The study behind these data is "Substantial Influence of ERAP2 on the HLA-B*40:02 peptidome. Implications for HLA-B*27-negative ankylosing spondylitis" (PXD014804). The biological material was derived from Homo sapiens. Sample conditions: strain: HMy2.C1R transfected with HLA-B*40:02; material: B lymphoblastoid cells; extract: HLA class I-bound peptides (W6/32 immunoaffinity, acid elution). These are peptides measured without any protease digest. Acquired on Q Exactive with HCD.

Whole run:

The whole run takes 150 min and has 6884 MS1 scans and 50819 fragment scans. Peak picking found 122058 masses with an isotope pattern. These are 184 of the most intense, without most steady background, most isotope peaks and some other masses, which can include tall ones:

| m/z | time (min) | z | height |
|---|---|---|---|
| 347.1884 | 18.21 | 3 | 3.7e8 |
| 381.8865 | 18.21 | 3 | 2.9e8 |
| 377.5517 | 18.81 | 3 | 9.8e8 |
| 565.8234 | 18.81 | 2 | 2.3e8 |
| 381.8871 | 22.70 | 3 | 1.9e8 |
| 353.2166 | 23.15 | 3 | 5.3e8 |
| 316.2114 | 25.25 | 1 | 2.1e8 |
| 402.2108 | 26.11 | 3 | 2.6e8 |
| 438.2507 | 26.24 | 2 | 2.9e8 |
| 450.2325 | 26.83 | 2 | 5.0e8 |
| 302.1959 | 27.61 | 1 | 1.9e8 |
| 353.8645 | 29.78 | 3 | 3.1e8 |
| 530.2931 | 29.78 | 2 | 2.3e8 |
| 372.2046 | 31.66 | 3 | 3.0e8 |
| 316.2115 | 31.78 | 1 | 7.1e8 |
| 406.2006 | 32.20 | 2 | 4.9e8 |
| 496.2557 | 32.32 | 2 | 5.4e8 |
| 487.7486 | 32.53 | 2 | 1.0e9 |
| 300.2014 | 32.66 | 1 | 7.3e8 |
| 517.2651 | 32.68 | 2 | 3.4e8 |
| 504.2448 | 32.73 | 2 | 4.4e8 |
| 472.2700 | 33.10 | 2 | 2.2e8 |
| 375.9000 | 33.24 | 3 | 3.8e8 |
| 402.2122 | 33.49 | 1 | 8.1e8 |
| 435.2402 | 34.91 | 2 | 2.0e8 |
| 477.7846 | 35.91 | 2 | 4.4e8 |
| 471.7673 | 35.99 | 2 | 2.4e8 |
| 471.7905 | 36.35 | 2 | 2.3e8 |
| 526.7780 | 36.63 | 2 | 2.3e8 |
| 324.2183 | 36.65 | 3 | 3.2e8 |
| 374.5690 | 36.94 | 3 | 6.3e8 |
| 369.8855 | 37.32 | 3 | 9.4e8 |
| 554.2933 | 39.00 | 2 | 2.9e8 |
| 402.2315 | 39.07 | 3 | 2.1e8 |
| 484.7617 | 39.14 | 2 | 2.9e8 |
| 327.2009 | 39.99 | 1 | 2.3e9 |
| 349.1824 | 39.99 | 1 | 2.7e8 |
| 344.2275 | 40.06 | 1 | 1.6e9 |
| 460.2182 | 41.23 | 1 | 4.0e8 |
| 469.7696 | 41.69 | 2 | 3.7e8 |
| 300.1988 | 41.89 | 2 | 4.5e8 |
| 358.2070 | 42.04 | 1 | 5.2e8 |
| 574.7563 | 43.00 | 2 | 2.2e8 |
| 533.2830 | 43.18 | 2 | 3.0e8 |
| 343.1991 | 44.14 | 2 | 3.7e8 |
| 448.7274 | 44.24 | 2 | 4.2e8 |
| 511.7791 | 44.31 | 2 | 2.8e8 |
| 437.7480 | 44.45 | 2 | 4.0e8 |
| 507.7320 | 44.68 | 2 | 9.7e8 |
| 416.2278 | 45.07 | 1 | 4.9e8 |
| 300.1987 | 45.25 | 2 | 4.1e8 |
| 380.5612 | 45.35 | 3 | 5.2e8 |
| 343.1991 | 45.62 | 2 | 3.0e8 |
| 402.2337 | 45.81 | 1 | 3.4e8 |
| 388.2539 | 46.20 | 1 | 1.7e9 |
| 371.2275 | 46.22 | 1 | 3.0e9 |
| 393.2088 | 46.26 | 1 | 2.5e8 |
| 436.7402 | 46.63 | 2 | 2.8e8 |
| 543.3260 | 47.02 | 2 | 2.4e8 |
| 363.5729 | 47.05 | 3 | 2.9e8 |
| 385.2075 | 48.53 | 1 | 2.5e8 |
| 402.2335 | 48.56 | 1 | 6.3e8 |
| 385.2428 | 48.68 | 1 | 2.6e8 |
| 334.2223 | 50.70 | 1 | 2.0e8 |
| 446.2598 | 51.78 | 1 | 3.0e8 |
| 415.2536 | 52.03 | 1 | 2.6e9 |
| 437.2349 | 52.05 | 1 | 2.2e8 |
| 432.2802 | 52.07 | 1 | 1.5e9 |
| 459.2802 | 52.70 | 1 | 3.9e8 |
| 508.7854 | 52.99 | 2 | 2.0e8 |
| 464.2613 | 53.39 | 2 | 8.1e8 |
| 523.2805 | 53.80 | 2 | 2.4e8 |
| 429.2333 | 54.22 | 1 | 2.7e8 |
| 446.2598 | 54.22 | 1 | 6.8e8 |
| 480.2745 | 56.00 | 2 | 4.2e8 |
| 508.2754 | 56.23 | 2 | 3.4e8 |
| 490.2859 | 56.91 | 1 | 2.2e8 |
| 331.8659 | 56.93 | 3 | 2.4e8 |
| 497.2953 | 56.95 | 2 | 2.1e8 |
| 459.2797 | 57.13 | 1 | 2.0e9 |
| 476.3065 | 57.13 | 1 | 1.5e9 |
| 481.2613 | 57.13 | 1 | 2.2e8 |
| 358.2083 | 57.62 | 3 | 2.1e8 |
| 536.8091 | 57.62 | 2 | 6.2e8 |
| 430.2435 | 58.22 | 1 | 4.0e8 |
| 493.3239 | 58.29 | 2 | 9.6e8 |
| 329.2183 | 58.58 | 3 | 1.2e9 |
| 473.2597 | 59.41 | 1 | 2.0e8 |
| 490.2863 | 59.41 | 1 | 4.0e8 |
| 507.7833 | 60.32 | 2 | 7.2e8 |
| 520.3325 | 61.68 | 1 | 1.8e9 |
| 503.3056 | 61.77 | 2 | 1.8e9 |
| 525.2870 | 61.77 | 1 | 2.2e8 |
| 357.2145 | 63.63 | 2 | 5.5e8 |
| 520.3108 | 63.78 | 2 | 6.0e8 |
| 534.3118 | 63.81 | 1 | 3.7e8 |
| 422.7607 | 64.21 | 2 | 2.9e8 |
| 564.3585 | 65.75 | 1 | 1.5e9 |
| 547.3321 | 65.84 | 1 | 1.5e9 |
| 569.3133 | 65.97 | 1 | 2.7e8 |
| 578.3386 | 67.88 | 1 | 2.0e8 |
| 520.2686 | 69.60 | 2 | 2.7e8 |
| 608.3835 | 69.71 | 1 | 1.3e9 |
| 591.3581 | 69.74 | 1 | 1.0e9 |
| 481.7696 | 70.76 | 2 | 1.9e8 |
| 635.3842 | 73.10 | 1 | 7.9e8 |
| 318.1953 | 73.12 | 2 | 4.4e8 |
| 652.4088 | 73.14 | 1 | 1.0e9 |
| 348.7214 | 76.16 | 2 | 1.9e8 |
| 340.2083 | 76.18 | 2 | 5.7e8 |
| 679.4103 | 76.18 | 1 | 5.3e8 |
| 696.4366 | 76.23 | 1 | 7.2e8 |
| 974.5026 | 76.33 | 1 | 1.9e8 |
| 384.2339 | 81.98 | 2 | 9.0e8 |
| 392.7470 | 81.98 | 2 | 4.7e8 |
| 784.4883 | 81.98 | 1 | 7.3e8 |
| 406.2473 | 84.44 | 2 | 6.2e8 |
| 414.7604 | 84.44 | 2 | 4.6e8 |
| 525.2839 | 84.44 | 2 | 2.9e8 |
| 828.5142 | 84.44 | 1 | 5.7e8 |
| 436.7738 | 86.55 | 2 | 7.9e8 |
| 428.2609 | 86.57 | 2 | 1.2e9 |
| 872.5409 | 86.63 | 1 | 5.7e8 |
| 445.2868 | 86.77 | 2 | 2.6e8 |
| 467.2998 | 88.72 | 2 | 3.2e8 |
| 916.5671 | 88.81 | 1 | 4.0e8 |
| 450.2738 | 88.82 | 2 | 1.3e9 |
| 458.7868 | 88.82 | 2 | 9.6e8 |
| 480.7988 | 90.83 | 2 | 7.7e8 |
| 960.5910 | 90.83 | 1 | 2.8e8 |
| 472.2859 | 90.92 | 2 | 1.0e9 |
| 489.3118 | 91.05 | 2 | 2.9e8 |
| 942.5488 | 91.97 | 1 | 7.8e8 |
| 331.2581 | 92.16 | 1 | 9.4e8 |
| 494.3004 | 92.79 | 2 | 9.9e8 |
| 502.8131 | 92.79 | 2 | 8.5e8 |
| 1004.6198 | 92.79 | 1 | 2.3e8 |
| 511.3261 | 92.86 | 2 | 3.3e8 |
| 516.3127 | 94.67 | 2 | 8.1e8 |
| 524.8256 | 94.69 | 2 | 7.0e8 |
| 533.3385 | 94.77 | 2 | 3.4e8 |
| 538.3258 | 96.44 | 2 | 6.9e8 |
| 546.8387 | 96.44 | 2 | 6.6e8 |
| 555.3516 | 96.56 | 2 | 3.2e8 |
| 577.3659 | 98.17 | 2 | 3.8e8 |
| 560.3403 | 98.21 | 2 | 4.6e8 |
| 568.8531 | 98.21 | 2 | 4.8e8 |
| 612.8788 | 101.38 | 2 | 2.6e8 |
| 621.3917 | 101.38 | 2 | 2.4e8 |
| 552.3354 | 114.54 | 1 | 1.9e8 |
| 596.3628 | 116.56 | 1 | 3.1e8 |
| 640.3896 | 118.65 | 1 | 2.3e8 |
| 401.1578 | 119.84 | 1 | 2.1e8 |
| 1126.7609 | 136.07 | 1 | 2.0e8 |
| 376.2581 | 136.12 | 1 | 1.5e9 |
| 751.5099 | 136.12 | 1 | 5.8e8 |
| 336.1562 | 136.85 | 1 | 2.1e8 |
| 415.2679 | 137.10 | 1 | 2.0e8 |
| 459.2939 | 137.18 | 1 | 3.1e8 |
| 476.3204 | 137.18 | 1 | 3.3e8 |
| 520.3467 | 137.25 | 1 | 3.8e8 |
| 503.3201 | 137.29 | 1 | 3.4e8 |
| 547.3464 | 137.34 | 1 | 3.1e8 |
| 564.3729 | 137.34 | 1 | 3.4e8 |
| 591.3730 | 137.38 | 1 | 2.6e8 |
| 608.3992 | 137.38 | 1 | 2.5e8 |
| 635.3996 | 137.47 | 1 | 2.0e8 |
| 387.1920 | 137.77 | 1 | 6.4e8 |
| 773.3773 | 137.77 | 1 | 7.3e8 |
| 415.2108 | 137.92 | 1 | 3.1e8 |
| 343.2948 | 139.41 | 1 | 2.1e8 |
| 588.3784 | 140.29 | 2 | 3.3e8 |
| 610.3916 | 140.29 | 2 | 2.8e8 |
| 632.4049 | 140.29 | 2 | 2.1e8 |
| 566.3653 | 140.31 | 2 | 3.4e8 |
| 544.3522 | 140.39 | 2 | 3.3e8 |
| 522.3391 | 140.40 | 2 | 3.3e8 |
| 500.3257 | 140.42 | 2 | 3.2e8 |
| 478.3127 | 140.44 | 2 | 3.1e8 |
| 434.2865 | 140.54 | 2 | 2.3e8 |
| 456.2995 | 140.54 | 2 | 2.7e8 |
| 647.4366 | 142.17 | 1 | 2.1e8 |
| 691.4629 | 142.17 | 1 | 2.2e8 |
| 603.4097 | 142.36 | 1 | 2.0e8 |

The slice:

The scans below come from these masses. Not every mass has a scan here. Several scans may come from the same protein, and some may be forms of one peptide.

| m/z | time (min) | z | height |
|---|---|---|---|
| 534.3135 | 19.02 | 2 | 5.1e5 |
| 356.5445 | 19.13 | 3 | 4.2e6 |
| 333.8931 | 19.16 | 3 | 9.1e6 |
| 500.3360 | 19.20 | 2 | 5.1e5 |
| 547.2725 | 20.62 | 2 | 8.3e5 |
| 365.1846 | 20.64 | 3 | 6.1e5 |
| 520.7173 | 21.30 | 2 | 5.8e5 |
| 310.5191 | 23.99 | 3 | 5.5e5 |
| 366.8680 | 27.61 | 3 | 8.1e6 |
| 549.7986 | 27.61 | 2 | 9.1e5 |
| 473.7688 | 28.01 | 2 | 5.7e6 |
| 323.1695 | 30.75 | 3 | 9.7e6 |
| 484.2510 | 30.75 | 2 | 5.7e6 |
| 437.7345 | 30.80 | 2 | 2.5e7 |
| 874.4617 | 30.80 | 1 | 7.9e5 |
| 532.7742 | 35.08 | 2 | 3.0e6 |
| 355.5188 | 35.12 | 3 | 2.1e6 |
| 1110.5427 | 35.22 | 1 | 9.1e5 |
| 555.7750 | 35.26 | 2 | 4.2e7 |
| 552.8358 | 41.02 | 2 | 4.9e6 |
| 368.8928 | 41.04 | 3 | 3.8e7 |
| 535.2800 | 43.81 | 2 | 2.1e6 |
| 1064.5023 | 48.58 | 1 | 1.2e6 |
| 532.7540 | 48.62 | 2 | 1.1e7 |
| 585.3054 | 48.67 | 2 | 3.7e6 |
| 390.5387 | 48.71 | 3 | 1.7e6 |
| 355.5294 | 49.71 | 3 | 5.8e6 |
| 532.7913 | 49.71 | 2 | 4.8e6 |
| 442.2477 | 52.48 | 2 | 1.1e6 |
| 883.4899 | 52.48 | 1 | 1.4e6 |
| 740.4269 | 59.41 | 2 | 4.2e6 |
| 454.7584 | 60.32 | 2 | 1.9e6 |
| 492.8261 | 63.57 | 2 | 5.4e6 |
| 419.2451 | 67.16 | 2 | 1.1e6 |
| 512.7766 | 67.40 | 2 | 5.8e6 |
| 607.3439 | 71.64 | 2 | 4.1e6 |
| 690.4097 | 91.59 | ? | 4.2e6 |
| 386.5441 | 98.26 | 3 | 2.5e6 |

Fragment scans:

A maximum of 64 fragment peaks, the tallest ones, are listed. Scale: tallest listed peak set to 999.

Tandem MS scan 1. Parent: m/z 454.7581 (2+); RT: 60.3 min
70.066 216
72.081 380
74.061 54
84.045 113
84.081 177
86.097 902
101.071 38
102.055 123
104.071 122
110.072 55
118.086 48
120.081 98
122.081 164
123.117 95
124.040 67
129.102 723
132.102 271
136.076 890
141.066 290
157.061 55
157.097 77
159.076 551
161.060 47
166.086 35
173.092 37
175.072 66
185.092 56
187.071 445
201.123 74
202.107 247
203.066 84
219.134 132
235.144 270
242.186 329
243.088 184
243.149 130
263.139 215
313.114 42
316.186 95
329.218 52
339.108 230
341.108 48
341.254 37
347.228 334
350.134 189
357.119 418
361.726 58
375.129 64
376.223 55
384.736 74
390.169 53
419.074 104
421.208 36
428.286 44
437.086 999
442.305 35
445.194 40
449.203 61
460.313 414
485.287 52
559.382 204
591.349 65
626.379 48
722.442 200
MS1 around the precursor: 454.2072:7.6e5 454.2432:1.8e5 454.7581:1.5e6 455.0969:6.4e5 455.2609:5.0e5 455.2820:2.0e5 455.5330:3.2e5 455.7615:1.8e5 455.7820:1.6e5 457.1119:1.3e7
Sequences that fit:
* GEYVIKSL: 0.75
* GEYVLKSL: 0.25
From: Protein furry homolog-like (FRYL, O94915) (or a close relative)
Fragment ions for the first candidate: 132.102 -> y1, 219.134 -> y2, 347.228 -> y3, 460.313 -> y4, 559.382 -> y5, 722.442 -> y6, 361.726 -> y6²⁺, 187.071 -> b2, 350.134 -> b3, 449.203 -> b4, 201.123 -> y2-H2O, 329.218 -> y3-H2O, 442.305 -> y4-H2O, 159.076 -> a2, 421.208 -> a4, 235.144 -> YV-CO internal, 242.186 -> IK internal, 263.139 -> YV internal, 341.254 -> VIK internal, 376.223 -> YVI internal, 428.286 -> VIKS internal, 72.081 -> imm(V), 84.045 -> imm(E-H2O), 84.081 -> imm(K-NH3), 86.097 -> imm(L/I), 102.055 -> imm(E), 136.076 -> imm(Y)

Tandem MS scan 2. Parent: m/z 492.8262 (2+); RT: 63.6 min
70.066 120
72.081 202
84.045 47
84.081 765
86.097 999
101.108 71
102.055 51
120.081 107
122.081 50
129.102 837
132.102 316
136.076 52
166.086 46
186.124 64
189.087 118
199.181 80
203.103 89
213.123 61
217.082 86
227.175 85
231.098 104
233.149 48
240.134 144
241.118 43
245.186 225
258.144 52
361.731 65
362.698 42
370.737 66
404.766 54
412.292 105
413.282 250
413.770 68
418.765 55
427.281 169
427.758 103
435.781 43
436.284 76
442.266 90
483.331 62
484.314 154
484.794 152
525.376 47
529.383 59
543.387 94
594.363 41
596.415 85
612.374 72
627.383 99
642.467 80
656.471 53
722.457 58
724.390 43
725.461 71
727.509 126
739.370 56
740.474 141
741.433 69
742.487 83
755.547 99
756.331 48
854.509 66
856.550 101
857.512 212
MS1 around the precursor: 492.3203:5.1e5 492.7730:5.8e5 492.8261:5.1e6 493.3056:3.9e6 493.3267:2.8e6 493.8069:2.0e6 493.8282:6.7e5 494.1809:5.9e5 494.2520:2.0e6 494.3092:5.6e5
Sequences that fit:
* KEAIGKLLL: 0.99
From: Cadherin-like and PC-esterase domain-containing protein 1 (CPED1, A4D0V7)
Fragment ions: 132.102 -> y1, 245.186 -> y2, 543.387 -> y5, 656.471 -> y6, 727.509 -> y7, 856.550 -> y8, 258.144 -> b2, 442.266 -> b4, 627.383 -> b6, 740.474 -> b7, 370.737 -> b7²⁺, 427.281 -> b8²⁺, 227.175 -> y2-H2O, 240.134 -> b2-H2O, 241.118 -> b2-NH3, 213.123 -> b4-NH3²⁺, 722.457 -> b7-H2O, 361.731 -> b7-H2O²⁺, 418.765 -> b8-NH3²⁺, 101.108 -> a1, 484.314 -> precursor-NH3²⁺, 412.292 -> IGKL internal, 84.045 -> imm(E-H2O), 84.081 -> imm(K-NH3), 86.097 -> imm(L/I), 102.055 -> imm(E)

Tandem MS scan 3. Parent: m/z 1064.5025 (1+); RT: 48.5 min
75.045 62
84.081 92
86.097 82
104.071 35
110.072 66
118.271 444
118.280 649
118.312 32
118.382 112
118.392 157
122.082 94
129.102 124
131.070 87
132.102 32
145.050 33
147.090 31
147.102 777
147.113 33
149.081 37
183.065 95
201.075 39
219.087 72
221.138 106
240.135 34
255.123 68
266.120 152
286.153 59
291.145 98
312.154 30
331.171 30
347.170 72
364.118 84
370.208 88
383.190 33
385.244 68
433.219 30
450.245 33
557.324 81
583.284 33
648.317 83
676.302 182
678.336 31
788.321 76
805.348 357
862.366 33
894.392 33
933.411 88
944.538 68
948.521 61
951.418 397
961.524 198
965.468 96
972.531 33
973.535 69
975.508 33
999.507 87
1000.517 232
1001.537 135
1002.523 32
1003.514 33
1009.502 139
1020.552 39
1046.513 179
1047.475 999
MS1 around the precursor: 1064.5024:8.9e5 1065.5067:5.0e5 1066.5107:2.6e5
Sequences that fit:
* REFNEEGAL: 0.99
From: Heterogeneous nuclear ribonucleoprotein R (HNRNPR, O43390)
Fragment ions: 132.102 -> y1, 286.153 -> b2, 433.219 -> b3, 676.302 -> b5, 805.348 -> b6, 862.366 -> b7, 933.411 -> b8, 788.321 -> b6-NH3, 1047.475 -> precursor-NH3, 86.097 -> imm(L/I)

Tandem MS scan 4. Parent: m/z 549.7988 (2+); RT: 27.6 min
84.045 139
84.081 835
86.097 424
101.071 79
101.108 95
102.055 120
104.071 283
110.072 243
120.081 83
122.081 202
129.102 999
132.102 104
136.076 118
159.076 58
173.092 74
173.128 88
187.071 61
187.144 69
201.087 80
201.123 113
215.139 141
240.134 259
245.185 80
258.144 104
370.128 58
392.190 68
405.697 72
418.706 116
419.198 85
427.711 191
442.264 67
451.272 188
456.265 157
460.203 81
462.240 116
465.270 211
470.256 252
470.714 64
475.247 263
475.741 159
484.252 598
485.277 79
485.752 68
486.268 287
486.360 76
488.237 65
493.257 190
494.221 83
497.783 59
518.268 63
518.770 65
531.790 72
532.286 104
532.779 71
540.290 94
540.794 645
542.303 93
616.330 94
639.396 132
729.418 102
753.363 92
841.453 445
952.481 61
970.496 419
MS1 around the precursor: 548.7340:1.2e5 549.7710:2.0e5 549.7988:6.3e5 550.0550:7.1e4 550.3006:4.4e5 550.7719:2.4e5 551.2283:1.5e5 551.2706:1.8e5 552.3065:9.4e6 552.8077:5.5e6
Sequences that fit:
* KESDRHTLL: 0.99
From: Translocation protein SEC63 homolog (SEC63, Q9UGP8)
Fragment ions: 132.102 -> y1, 245.185 -> y2, 639.396 -> y5, 841.453 -> y7, 970.496 -> y8, 485.752 -> y8²⁺, 258.144 -> b2, 460.203 -> b4, 753.363 -> b6, 427.711 -> b7²⁺, 484.252 -> b8²⁺, 952.481 -> y8-H2O, 240.134 -> b2-H2O, 418.706 -> b7-H2O²⁺, 419.198 -> b7-NH3²⁺, 475.247 -> b8-H2O²⁺, 475.741 -> b8-NH3²⁺, 101.108 -> a1, 540.794 -> precursor-H2O²⁺, 187.144 -> TL-CO internal, 215.139 -> TL internal, 84.045 -> imm(E-H2O), 84.081 -> imm(K-NH3), 86.097 -> imm(L/I), 102.055 -> imm(E), 110.072 -> imm(H)

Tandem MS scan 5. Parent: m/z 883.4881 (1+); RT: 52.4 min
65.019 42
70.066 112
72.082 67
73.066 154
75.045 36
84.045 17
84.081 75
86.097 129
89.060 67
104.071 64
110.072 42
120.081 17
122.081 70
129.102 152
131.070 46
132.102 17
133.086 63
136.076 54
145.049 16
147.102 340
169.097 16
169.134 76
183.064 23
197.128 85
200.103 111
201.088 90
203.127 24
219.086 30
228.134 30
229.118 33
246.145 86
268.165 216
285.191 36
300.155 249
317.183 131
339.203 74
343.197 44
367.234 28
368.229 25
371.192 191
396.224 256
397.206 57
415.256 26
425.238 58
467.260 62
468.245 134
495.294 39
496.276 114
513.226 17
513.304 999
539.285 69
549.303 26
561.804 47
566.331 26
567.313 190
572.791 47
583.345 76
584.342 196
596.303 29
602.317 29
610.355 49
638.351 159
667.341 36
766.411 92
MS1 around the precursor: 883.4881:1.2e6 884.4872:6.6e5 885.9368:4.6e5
Sequences that fit:
* AEVAPVAQV: 0.99
From: Condensin-2 complex subunit D3 (NCAPD3, P42695)
Fragment ions: 246.145 -> y2, 317.183 -> y3, 513.304 -> y5, 584.342 -> y6, 201.088 -> b2, 300.155 -> b3, 371.192 -> b4, 468.245 -> b5, 567.313 -> b6, 638.351 -> b7, 766.411 -> b8, 228.134 -> y2-H2O, 496.276 -> y5-NH3, 549.303 -> b6-H2O, 343.197 -> a4, 610.355 -> a7, 169.097 -> AP internal, 169.134 -> PV-CO internal, 197.128 -> PV internal, 200.103 -> AQ internal, 229.118 -> EV internal, 268.165 -> VAP internal, 339.203 -> APVA internal, 367.234 -> VAPV internal, 396.224 -> PVAQ internal, 397.206 -> EVAP internal, 70.066 -> imm(P), 72.082 -> imm(V), 84.045 -> imm(E-H2O)

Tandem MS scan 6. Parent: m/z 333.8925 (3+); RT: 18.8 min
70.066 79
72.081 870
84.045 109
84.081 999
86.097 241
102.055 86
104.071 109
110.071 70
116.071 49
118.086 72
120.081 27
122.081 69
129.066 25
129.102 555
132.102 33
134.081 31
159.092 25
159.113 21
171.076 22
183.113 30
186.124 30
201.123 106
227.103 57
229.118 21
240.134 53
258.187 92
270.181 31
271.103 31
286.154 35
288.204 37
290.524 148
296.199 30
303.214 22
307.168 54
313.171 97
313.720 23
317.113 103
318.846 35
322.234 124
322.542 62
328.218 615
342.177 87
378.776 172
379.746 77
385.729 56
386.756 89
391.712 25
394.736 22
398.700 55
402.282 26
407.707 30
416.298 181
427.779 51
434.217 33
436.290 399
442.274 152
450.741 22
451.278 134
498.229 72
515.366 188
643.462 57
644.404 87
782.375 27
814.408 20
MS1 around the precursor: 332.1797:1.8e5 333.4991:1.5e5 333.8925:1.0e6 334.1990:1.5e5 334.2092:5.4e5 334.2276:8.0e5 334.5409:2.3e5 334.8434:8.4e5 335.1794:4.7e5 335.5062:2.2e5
Sequences that fit:
* KDLKVKRI: 0.99
From: Histone H2A.Z (H2AZ1, P0C0S5) (or a close relative)
Fragment ions: 132.102 -> y1, 288.204 -> y2, 416.298 -> y3, 515.366 -> y4, 258.187 -> y4²⁺, 643.462 -> y5, 322.234 -> y5²⁺, 378.776 -> y6²⁺, 436.290 -> y7²⁺, 313.720 -> y5-NH3²⁺, 427.779 -> y7-NH3²⁺, 227.103 -> b2-NH3, 328.218 -> precursor-NH3³⁺, 201.123 -> DL-CO internal, 229.118 -> DL internal, 72.081 -> imm(V), 84.081 -> imm(K-NH3), 86.097 -> imm(L/I)

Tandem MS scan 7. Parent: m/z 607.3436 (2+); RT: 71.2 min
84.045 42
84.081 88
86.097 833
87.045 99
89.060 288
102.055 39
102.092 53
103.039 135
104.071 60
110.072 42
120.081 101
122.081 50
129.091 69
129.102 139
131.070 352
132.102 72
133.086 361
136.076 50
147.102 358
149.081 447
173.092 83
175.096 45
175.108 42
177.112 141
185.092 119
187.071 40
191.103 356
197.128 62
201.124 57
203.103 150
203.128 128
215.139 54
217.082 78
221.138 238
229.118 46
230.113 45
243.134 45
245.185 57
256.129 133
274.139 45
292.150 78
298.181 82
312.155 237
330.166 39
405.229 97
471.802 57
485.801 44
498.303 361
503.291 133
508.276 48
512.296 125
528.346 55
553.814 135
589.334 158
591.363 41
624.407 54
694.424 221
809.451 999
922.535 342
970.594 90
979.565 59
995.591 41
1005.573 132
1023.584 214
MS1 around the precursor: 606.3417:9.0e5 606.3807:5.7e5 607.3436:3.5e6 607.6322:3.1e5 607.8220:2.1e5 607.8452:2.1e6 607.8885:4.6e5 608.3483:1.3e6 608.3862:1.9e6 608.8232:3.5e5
Sequences that fit:
* REVLPVDITTA: 0.99
From: Protein Spindly (SPDL1, Q96EA4)
Fragment ions: 191.103 -> y2, 292.150 -> y3, 498.303 -> b4, 298.181 -> b5²⁺, 694.424 -> b6, 809.451 -> b7, 922.535 -> b8, 1023.584 -> b9, 512.296 -> b9²⁺, 173.092 -> y2-H2O, 274.139 -> y3-H2O, 1005.573 -> b9-H2O, 503.291 -> b9-H2O²⁺, 553.814 -> b10-H2O²⁺, 995.591 -> a9, 175.108 -> TT-CO internal, 185.092 -> TT-H2O internal, 197.128 -> PV internal, 201.124 -> EV-CO internal, 203.103 -> TT internal, 215.139 -> IT internal, 229.118 -> EV internal, 312.155 -> PVD internal, 330.166 -> DIT internal, 84.045 -> imm(E-H2O), 86.097 -> imm(L/I), 102.055 -> imm(E)

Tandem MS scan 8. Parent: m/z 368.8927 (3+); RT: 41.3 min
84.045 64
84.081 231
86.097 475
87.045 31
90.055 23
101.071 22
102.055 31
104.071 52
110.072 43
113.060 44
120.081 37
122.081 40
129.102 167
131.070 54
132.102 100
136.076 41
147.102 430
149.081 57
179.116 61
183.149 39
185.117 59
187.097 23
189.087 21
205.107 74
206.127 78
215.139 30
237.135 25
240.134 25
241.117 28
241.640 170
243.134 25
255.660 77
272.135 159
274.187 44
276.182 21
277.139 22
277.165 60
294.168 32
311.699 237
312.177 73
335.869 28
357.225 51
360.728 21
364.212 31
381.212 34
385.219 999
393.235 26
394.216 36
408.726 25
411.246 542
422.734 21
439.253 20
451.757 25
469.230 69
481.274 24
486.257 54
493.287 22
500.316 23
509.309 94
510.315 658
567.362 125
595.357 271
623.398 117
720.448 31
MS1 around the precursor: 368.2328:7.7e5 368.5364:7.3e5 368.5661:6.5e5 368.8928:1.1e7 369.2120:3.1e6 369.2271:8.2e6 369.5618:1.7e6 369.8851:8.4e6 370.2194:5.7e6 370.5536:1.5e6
Sequences that fit:
* RDIPIVHRV: 0.99
From: Signal peptidase complex catalytic subunit SEC11C (SEC11C, Q9BY50)
Fragment ions: 274.187 -> y2, 411.246 -> y3, 206.127 -> y3²⁺, 510.315 -> y4, 255.660 -> y4²⁺, 623.398 -> y5, 720.448 -> y6, 360.728 -> y6²⁺, 272.135 -> b2, 385.219 -> b3, 241.640 -> b4²⁺, 595.357 -> b5, 393.235 -> y3-H2O, 394.216 -> y3-NH3, 493.287 -> y4-NH3, 357.225 -> a3, 567.362 -> a5, 237.135 -> VH internal, 294.168 -> HR internal, 439.253 -> DIPI internal, 86.097 -> imm(L/I), 110.072 -> imm(H)

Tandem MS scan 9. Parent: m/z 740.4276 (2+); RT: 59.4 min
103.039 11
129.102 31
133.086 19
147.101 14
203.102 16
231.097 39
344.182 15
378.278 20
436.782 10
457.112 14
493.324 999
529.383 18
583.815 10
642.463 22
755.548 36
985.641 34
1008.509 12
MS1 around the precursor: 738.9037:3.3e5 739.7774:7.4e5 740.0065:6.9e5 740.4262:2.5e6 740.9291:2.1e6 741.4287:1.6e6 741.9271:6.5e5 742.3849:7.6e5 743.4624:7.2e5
Sequences that fit: unassigned

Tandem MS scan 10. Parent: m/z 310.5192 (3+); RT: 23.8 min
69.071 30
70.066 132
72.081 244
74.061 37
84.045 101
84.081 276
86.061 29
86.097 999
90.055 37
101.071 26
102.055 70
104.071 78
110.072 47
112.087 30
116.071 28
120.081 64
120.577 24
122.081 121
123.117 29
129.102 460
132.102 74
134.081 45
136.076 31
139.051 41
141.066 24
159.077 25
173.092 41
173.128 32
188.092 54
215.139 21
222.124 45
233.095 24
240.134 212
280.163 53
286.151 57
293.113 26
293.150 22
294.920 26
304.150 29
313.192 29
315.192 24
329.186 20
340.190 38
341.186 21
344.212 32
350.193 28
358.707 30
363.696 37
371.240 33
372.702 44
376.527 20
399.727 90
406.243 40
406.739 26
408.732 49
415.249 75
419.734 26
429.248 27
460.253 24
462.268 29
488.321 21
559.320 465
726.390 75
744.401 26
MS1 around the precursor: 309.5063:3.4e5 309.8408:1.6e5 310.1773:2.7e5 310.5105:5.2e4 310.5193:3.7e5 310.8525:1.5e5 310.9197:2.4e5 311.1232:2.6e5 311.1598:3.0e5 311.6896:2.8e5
Sequences that fit:
* LEKPSRTV: 0.99
From: Nitric oxide synthase-interacting protein (NOSIP, Q9Y314)
Fragment ions: 462.268 -> y4, 559.320 -> y5, 280.163 -> y5²⁺, 344.212 -> y6²⁺, 408.732 -> y7²⁺, 406.739 -> b7²⁺, 399.727 -> y7-H2O²⁺, 215.139 -> a2, 70.066 -> imm(P), 72.081 -> imm(V), 74.061 -> imm(T), 84.045 -> imm(E-H2O), 84.081 -> imm(K-NH3), 86.097 -> imm(L/I), 102.055 -> imm(E), 112.087 -> imm(R-NH3)

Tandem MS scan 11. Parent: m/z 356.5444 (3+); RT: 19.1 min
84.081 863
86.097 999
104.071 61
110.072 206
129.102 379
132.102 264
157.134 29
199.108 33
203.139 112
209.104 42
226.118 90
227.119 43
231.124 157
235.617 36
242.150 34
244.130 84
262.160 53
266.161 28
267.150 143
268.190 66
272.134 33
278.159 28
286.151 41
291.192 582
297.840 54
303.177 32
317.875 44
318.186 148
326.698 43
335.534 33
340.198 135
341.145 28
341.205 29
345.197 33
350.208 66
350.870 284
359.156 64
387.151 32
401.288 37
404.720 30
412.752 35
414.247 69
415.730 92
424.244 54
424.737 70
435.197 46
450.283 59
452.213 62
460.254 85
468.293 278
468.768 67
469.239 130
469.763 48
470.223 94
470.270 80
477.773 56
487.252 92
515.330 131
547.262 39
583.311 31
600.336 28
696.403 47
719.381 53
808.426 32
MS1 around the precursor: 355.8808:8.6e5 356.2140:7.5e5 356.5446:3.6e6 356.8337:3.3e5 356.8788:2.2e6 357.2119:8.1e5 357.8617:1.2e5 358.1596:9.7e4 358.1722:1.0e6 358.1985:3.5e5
Sequences that fit:
* KDKDIKHAL: 0.99
From: Protein furry homolog-like (FRYL, O94915) (or a close relative)
Fragment ions: 132.102 -> y1, 203.139 -> y2, 340.198 -> y3, 468.293 -> y4, 291.192 -> y5²⁺, 696.403 -> y6, 412.752 -> y7²⁺, 470.270 -> y8²⁺, 244.130 -> b2, 487.252 -> b4, 600.336 -> b5, 468.768 -> b8²⁺, 450.283 -> y4-H2O, 226.118 -> b2-H2O, 469.239 -> b4-H2O, 470.223 -> b4-NH3, 235.617 -> b4-NH3²⁺, 583.311 -> b5-NH3, 424.244 -> b7-H2O²⁺, 424.737 -> b7-NH3²⁺, 460.254 -> b8-NH3²⁺, 350.870 -> precursor-NH3³⁺, 209.104 -> HA internal, 266.161 -> KH internal, 359.156 -> DKD internal, 84.081 -> imm(K-NH3), 86.097 -> imm(L/I), 110.072 -> imm(H)

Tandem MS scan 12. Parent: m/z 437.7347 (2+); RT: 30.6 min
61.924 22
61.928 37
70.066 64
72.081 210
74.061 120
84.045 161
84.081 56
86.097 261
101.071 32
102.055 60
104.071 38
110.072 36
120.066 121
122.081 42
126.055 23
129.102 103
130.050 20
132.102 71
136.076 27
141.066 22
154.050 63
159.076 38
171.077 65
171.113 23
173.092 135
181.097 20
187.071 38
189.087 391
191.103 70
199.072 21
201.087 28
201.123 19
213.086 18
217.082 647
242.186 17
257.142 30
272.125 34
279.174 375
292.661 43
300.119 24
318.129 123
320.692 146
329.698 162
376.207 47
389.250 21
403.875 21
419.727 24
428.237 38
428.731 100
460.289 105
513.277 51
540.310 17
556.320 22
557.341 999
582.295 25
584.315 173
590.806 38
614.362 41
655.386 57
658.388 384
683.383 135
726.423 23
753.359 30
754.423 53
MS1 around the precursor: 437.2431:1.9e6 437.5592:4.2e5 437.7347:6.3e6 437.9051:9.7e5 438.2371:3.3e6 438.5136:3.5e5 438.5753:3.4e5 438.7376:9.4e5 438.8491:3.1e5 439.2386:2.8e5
Sequences that fit:
* SETPARTL: 0.99
From: Histone deacetylase 7 (HDAC7, Q8WUI4)
Fragment ions: 132.102 -> y1, 389.250 -> y3, 460.289 -> y4, 557.341 -> y5, 279.174 -> y5²⁺, 658.388 -> y6, 329.698 -> y6²⁺, 217.082 -> b2, 318.129 -> b3, 540.310 -> y5-NH3, 320.692 -> y6-H2O²⁺, 199.072 -> b2-H2O, 300.119 -> b3-H2O, 189.087 -> a2, 428.731 -> precursor-H2O²⁺, 70.066 -> imm(P), 74.061 -> imm(T), 84.045 -> imm(E-H2O), 86.097 -> imm(L/I), 102.055 -> imm(E)

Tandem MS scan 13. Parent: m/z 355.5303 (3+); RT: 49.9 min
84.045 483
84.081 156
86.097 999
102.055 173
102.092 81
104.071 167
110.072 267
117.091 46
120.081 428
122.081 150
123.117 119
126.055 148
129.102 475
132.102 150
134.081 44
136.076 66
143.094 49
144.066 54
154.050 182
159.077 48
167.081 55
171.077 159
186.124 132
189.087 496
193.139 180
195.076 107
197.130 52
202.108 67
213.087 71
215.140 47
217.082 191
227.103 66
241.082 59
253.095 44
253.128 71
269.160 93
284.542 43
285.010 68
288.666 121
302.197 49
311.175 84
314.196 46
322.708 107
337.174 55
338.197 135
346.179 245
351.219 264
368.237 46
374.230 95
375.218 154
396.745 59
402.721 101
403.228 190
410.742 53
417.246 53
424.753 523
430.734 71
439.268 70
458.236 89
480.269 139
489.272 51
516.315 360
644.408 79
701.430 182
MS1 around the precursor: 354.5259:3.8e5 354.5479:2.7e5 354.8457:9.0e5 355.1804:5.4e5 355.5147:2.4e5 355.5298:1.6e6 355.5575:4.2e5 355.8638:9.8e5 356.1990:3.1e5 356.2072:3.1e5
Sequences that fit:
* SEFGKLERV: 0.99
From: Heterogeneous nuclear ribonucleoprotein R (HNRNPR, O43390)
Fragment ions: 403.228 -> y3, 516.315 -> y4, 644.408 -> y5, 322.708 -> y5²⁺, 701.430 -> y6, 351.219 -> y6²⁺, 424.753 -> y7²⁺, 489.272 -> y8²⁺, 217.082 -> b2, 314.196 -> y5-NH3²⁺, 480.269 -> y8-H2O²⁺, 189.087 -> a2, 186.124 -> GK internal, 84.045 -> imm(E-H2O), 84.081 -> imm(K-NH3), 86.097 -> imm(L/I), 102.055 -> imm(E), 120.081 -> imm(F)

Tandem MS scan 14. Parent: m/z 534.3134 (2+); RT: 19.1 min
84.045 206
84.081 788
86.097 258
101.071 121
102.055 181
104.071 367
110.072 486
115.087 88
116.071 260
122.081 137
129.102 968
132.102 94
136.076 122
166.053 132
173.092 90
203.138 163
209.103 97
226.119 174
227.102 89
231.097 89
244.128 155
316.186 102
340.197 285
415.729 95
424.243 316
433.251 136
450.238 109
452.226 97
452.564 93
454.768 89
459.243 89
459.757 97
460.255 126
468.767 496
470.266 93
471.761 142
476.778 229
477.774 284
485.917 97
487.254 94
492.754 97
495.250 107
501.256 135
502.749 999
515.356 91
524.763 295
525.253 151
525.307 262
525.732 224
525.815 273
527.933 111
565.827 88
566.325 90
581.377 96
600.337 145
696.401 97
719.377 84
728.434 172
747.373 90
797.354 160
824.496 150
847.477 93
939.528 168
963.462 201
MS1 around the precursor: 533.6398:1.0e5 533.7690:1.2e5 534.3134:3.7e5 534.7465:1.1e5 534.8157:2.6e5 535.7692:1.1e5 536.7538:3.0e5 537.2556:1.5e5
Same neutral mass as scan 11, at another charge and at about the same time. Recurring here: that scan's b4, b5, b8²⁺, y1, y2, y3, y6 and y8²⁺.
Sequences that fit:
* KDKDIKHAL: 0.99
From: Protein furry homolog-like (FRYL, O94915) (or a close relative)
Fragment ions: 132.102 -> y1, 203.138 -> y2, 340.197 -> y3, 581.377 -> y5, 696.401 -> y6, 824.496 -> y7, 939.528 -> y8, 470.266 -> y8²⁺, 244.128 -> b2, 487.254 -> b4, 600.337 -> b5, 728.434 -> b6, 433.251 -> b7²⁺, 468.767 -> b8²⁺, 226.119 -> b2-H2O, 227.102 -> b2-NH3, 847.477 -> b7-H2O, 424.243 -> b7-H2O²⁺, 459.757 -> b8-H2O²⁺, 460.255 -> b8-NH3²⁺, 525.307 -> precursor-H2O²⁺, 84.081 -> imm(K-NH3), 86.097 -> imm(L/I), 110.072 -> imm(H)

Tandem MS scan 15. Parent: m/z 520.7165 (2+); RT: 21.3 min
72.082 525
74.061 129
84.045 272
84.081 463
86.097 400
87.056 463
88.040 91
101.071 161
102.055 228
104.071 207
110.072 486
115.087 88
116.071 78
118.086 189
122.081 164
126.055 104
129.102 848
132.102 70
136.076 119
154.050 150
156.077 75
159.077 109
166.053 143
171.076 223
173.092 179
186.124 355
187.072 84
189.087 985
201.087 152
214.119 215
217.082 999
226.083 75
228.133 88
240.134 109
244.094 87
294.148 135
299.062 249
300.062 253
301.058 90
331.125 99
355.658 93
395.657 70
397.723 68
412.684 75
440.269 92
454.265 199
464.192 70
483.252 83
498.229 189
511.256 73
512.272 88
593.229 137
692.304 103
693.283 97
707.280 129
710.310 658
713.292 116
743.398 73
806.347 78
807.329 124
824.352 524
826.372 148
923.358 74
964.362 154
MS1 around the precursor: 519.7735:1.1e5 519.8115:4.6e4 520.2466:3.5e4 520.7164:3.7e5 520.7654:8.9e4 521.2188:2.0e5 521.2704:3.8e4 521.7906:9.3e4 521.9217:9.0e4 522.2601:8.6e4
Sequences that fit:
* SENPDHNEV: 0.99
From: Testis-specific Y-encoded-like protein 2 (TSPYL2, Q9H2G4)
Fragment ions: 118.086 -> y1, 498.229 -> y4, 710.310 -> y6, 355.658 -> y6²⁺, 824.352 -> y7, 412.684 -> y7²⁺, 217.082 -> b2, 331.125 -> b3, 923.358 -> b8, 692.304 -> y6-H2O, 693.283 -> y6-NH3, 806.347 -> y7-H2O, 807.329 -> y7-NH3, 189.087 -> a2, 464.192 -> NPDH internal, 593.229 -> PDHNE internal, 72.082 -> imm(V), 84.045 -> imm(E-H2O), 87.056 -> imm(N), 88.040 -> imm(D), 102.055 -> imm(E), 110.072 -> imm(H)

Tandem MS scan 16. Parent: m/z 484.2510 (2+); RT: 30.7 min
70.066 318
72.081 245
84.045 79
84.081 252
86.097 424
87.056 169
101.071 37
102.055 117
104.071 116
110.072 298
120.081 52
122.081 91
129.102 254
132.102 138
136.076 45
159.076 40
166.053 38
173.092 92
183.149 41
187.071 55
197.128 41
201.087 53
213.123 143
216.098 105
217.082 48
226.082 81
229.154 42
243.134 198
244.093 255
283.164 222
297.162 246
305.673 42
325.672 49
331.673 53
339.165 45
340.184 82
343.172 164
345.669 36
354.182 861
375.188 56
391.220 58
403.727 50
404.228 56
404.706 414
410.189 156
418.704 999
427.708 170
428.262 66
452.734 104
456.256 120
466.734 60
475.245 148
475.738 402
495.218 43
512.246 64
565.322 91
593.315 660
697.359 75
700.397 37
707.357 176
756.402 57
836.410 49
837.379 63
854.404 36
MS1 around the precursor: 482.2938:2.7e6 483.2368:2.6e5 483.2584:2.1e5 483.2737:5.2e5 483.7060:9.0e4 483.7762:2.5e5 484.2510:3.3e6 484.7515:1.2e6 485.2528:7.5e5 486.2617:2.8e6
Sequences that fit:
* ADRIHNEL: 0.99
From: Phosphatidylinositol 4-kinase alpha (PI4KA, P42356)
Fragment ions: 132.102 -> y1, 375.188 -> y3, 512.246 -> y4, 391.220 -> y6²⁺, 187.071 -> b2, 343.172 -> b3, 456.256 -> b4, 593.315 -> b5, 297.162 -> b5²⁺, 707.357 -> b6, 354.182 -> b6²⁺, 418.704 -> b7²⁺, 243.134 -> y2-H2O, 495.218 -> y4-NH3, 345.669 -> b6-NH3²⁺, 410.189 -> b7-NH3²⁺, 159.076 -> a2, 428.262 -> a4, 565.322 -> a5, 475.245 -> precursor-H2O²⁺, 475.738 -> precursor-NH3²⁺, 216.098 -> NE-CO internal, 226.082 -> NE-H2O internal, 244.093 -> NE internal, 84.045 -> imm(E-H2O), 86.097 -> imm(L/I), 87.056 -> imm(N), 102.055 -> imm(E), 110.072 -> imm(H)

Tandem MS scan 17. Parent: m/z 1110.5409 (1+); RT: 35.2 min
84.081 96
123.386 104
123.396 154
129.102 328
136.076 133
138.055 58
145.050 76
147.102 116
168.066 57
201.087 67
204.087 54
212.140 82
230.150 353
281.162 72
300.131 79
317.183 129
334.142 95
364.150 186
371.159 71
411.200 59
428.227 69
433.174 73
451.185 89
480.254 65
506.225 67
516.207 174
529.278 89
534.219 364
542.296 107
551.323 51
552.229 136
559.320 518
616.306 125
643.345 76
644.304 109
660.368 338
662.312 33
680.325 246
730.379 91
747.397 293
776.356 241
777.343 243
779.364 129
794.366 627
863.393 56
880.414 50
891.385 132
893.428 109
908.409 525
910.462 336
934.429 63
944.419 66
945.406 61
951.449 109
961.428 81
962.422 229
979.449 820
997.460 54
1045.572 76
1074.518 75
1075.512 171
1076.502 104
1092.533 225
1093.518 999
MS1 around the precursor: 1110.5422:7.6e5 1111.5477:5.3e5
Sequences that fit:
* AEYSTKNNAL: 0.99
From: Signal peptidase complex subunit 3 (SPCS3, P61009)
Fragment ions: 317.183 -> y3, 559.320 -> y5, 660.368 -> y6, 747.397 -> y7, 910.462 -> y8, 201.087 -> b2, 364.150 -> b3, 451.185 -> b4, 552.229 -> b5, 680.325 -> b6, 794.366 -> b7, 908.409 -> b8, 979.449 -> b9, 542.296 -> y5-NH3, 643.345 -> y6-NH3, 730.379 -> y7-NH3, 893.428 -> y8-NH3, 534.219 -> b5-H2O, 662.312 -> b6-H2O, 776.356 -> b7-H2O, 777.343 -> b7-NH3, 891.385 -> b8-NH3, 962.422 -> b9-NH3, 880.414 -> a8, 951.449 -> a9, 1092.533 -> precursor-H2O, 1093.518 -> precursor-NH3, 212.140 -> TK-H2O internal, 230.150 -> TK internal, 300.131 -> NNA internal, 428.227 -> KNNA internal, 84.081 -> imm(K-NH3), 136.076 -> imm(Y)

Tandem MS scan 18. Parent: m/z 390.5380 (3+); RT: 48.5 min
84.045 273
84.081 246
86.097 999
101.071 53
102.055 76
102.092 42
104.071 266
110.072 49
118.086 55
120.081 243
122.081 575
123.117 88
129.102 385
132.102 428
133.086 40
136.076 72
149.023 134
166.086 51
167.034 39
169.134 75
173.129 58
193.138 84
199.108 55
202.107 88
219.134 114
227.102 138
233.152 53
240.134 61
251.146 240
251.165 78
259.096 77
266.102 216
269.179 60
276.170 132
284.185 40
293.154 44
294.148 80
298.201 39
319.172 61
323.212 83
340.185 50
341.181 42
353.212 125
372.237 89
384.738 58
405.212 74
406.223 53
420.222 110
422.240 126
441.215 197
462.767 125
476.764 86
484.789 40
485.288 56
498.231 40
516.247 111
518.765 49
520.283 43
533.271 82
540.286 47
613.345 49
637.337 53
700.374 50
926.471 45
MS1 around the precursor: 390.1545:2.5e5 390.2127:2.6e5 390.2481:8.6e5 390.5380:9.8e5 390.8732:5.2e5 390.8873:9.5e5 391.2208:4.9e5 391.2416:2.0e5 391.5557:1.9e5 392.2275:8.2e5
Sequences that fit:
* KEFQPVFKM(ox): 0.90
From: HEAT repeat-containing protein 3 (HEATR3, Q7Z4Q2)
Fragment ions: 294.148 -> y2, 441.215 -> y3, 540.286 -> y4, 637.337 -> y5, 319.172 -> y5²⁺, 405.212 -> b3, 533.271 -> b4, 240.134 -> b2-H2O, 516.247 -> b4-NH3, 84.045 -> imm(E-H2O), 84.081 -> imm(K-NH3), 101.071 -> imm(Q), 102.055 -> imm(E), 120.081 -> imm(F)

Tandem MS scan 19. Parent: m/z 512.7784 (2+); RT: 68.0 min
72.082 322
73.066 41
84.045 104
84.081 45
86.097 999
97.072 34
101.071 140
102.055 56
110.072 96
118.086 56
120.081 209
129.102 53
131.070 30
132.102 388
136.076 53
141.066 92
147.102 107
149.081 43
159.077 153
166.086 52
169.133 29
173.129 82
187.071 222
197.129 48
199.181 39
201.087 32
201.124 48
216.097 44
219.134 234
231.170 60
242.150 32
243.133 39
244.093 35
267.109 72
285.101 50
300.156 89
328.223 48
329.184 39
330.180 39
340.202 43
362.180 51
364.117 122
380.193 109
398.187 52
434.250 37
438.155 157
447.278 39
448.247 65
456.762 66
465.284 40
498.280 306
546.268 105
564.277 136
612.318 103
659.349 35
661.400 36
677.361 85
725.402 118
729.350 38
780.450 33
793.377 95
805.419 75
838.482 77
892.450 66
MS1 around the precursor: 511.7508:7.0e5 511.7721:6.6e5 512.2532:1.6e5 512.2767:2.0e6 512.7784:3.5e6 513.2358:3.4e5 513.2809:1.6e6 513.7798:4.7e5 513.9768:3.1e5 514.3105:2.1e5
Sequences that fit:
* GELLM(ox)HPVL: 0.99
From: 26S proteasome non-ATPase regulatory subunit 13 (PSMD13, Q9UNM6)
Fragment ions: 132.102 -> y1, 231.170 -> y2, 328.223 -> y3, 465.284 -> y4, 612.318 -> y5, 725.402 -> y6, 838.482 -> y7, 187.071 -> b2, 300.156 -> b3, 661.400 -> y6-CH4SO, 159.077 -> a2, 169.133 -> PV-CO internal, 197.129 -> PV internal, 243.133 -> EL internal, 285.101 -> M(ox)H internal, 398.187 -> LM(ox)H internal, 72.082 -> imm(V), 84.045 -> imm(E-H2O), 86.097 -> imm(L/I), 102.055 -> imm(E), 110.072 -> imm(H)

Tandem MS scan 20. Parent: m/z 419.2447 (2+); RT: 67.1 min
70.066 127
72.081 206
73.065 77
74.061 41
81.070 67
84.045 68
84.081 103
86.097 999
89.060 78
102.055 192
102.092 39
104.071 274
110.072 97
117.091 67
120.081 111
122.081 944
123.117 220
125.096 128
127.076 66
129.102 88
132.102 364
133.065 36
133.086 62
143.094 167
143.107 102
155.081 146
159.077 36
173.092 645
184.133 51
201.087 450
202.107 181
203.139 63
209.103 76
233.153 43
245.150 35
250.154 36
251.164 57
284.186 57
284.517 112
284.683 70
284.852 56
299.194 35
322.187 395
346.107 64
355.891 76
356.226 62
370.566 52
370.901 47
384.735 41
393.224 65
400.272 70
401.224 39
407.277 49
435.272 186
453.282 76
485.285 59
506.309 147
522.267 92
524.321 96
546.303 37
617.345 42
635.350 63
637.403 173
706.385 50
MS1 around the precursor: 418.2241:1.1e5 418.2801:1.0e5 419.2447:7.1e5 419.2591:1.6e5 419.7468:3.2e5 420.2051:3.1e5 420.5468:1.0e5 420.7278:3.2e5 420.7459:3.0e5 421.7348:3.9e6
Sequences that fit:
* AEIAHIAL: 0.99
From: Flotillin-1 (FLOT1, O75955)
Fragment ions: 132.102 -> y1, 203.139 -> y2, 453.282 -> y4, 524.321 -> y5, 637.403 -> y6, 201.087 -> b2, 522.267 -> b5, 635.350 -> b6, 706.385 -> b7, 435.272 -> y4-H2O, 617.345 -> b6-H2O, 173.092 -> a2, 322.187 -> IAH internal, 393.224 -> AHIA internal, 84.045 -> imm(E-H2O), 86.097 -> imm(L/I), 102.055 -> imm(E), 110.072 -> imm(H)

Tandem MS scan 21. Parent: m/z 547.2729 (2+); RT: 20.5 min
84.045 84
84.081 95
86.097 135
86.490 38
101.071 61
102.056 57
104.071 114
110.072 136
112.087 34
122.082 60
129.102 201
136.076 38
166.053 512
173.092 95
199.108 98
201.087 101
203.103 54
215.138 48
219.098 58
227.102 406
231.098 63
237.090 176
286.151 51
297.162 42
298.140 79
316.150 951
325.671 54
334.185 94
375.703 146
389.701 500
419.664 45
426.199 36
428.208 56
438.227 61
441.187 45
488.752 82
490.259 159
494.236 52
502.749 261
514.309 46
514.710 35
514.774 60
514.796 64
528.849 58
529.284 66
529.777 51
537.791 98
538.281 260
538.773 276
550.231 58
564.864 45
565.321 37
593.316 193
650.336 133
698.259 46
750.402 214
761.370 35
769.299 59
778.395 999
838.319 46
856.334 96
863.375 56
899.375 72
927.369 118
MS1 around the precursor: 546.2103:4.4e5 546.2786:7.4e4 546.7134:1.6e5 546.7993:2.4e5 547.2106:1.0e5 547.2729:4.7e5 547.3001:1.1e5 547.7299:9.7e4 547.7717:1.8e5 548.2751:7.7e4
Sequences that fit:
* RELGHGQPEA: 0.99
From: Histone deacetylase 7 (HDAC7, Q8WUI4)
Fragment ions: 219.098 -> y2, 316.150 -> y3, 286.151 -> b2, 593.316 -> b5, 297.162 -> b5²⁺, 650.336 -> b6, 325.671 -> b6²⁺, 778.395 -> b7, 389.701 -> b7²⁺, 438.227 -> b8²⁺, 502.749 -> b9²⁺, 201.087 -> y2-H2O, 298.140 -> y3-H2O, 426.199 -> y4-H2O, 761.370 -> b7-NH3, 494.236 -> b9-NH3²⁺, 565.321 -> a5, 750.402 -> a7, 199.108 -> PE-CO internal, 227.102 -> PE internal, 84.045 -> imm(E-H2O), 86.097 -> imm(L/I), 101.071 -> imm(Q), 102.056 -> imm(E), 110.072 -> imm(H), 112.087 -> imm(R-NH3)

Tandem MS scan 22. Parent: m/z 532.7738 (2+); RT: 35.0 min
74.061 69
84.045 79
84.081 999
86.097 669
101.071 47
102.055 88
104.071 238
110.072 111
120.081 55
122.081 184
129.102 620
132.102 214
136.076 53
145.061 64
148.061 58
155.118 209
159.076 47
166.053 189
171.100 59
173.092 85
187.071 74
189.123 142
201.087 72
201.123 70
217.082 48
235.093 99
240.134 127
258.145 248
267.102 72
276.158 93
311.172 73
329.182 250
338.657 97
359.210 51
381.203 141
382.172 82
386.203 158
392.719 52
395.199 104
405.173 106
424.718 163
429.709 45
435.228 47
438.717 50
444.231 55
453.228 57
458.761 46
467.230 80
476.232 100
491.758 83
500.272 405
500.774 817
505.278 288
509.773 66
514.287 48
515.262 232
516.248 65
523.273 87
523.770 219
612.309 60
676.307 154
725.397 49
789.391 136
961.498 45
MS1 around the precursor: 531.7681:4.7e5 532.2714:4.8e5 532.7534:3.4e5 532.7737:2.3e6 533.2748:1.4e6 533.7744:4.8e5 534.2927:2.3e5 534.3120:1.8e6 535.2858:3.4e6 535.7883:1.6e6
Sequences that fit:
* REKM(ox)DISGL: 0.95
From: FYVE, RhoGEF and PH domain-containing protein 3 (FGD3, Q5JSP0)
Fragment ions: 132.102 -> y1, 189.123 -> y2, 276.158 -> y3, 676.307 -> b5, 338.657 -> b5²⁺, 789.391 -> b6, 395.199 -> b6²⁺, 438.717 -> b7²⁺, 467.230 -> b8²⁺, 258.145 -> y3-H2O, 612.309 -> b5-CH4SO, 725.397 -> b6-CH4SO, 429.709 -> b7-H2O²⁺, 500.774 -> precursor-CH4SO²⁺, 523.770 -> precursor-H2O²⁺, 84.045 -> imm(E-H2O), 84.081 -> imm(K-NH3), 86.097 -> imm(L/I), 102.055 -> imm(E)

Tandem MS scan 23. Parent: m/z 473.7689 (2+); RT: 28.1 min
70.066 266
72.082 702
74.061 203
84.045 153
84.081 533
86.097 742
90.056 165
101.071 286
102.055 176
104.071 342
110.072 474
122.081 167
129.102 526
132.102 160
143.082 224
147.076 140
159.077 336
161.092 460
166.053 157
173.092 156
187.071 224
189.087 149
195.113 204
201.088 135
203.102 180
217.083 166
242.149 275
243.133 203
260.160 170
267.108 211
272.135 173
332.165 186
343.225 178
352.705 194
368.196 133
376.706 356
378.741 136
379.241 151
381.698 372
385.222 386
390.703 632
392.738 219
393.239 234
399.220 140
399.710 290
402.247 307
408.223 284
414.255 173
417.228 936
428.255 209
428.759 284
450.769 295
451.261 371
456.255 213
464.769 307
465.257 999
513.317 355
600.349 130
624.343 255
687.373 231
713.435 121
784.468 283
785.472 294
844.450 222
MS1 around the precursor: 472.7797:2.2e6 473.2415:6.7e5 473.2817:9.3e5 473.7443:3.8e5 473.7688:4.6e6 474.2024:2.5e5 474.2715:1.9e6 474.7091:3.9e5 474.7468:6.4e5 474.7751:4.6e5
Sequences that fit:
* RDLKSSQL: 0.98
From: Class E basic helix-loop-helix protein 40 (BHLHE40, O14503)
Fragment ions: 132.102 -> y1, 260.160 -> y2, 272.135 -> b2, 385.222 -> b3, 513.317 -> b4, 600.349 -> b5, 687.373 -> b6, 408.223 -> b7²⁺, 242.149 -> y2-H2O, 243.133 -> y2-NH3, 368.196 -> b3-NH3, 399.220 -> b7-H2O²⁺, 399.710 -> b7-NH3²⁺, 464.769 -> precursor-H2O²⁺, 465.257 -> precursor-NH3²⁺, 84.045 -> imm(Q-NH3), 84.081 -> imm(K-NH3), 86.097 -> imm(L/I), 101.071 -> imm(Q)

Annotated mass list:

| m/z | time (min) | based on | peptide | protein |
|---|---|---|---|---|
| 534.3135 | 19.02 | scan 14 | KDKDIKHAL | FRYL (or a close relative) |
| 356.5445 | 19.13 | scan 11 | KDKDIKHAL | FRYL (or a close relative) |
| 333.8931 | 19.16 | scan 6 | KDLKVKRI | H2AZ1 (or a close relative) |
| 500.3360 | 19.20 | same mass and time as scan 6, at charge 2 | KDLKVKRI | H2AZ1 (or a close relative) |
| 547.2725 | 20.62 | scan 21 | RELGHGQPEA | HDAC7 |
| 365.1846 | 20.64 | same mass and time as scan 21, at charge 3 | RELGHGQPEA | HDAC7 |
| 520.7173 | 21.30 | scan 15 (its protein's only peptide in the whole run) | SENPDHNEV | TSPYL2 (rests on one peptide) |
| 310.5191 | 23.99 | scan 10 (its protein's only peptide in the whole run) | LEKPSRTV | NOSIP (rests on one peptide) |
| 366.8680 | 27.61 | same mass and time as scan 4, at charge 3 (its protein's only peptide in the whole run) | KESDRHTLL | SEC63 (rests on one peptide) |
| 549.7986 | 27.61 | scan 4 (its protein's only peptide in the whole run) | KESDRHTLL | SEC63 (rests on one peptide) |
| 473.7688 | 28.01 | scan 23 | RDLKSSQL | BHLHE40 |
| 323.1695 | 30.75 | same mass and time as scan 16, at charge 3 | ADRIHNEL | PI4KA |
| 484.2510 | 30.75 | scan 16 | ADRIHNEL | PI4KA |
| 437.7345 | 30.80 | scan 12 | SETPARTL | HDAC7 |
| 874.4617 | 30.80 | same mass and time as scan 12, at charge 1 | SETPARTL | HDAC7 |
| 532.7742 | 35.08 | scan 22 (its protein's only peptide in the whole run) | REKM(ox)DISGL | FGD3 (rests on one peptide) |
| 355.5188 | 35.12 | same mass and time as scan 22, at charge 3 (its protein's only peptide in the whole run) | REKM(ox)DISGL | FGD3 (rests on one peptide) |
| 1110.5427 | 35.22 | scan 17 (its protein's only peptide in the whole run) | AEYSTKNNAL | SPCS3 (rests on one peptide) |
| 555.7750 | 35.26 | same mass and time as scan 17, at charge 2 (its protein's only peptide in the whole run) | AEYSTKNNAL | SPCS3 (rests on one peptide) |
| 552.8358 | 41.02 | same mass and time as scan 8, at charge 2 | RDIPIVHRV | SEC11C |
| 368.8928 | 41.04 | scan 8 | RDIPIVHRV | SEC11C |
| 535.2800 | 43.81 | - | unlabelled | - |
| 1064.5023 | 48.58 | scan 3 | REFNEEGAL | HNRNPR |
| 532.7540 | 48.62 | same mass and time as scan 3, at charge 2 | REFNEEGAL | HNRNPR |
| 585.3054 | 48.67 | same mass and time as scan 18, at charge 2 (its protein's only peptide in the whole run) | KEFQPVFKM(ox) | HEATR3 (rests on one peptide) |
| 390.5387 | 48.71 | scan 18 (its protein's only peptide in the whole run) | KEFQPVFKM(ox) | HEATR3 (rests on one peptide) |
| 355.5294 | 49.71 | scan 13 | SEFGKLERV | HNRNPR |
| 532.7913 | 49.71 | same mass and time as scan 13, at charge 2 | SEFGKLERV | HNRNPR |
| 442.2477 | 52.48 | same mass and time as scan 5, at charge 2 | AEVAPVAQV | NCAPD3 |
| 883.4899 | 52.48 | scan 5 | AEVAPVAQV | NCAPD3 |
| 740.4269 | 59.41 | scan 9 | unlabelled | - |
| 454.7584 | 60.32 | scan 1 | GEYVIKSL (I or L uncertain) | FRYL (or a close relative) |
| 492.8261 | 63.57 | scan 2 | KEAIGKLLL | CPED1 |
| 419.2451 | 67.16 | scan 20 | AEIAHIAL | FLOT1 |
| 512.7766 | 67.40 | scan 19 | GELLM(ox)HPVL | PSMD13 |
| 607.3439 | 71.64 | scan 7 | REVLPVDITTA | SPDL1 |
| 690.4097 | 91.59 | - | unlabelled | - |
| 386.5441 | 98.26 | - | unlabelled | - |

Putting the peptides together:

- Scans 1, 11 and 14: 2 peptides of Protein furry homolog-like (FRYL, O94915). These scans cover residues 13-20 and 257-265 of its 3013 residues. Each could also come from a close relative.
- Scans 3 and 13: 2 peptides of Heterogeneous nuclear ribonucleoprotein R (HNRNPR, O43390). These scans cover residues 69-77 and 362-370 of its 633 residues.
- Scans 12 and 21: 2 peptides of Histone deacetylase 7 (HDAC7, Q8WUI4). These scans cover residues 427-436 and 509-516 of its 952 residues.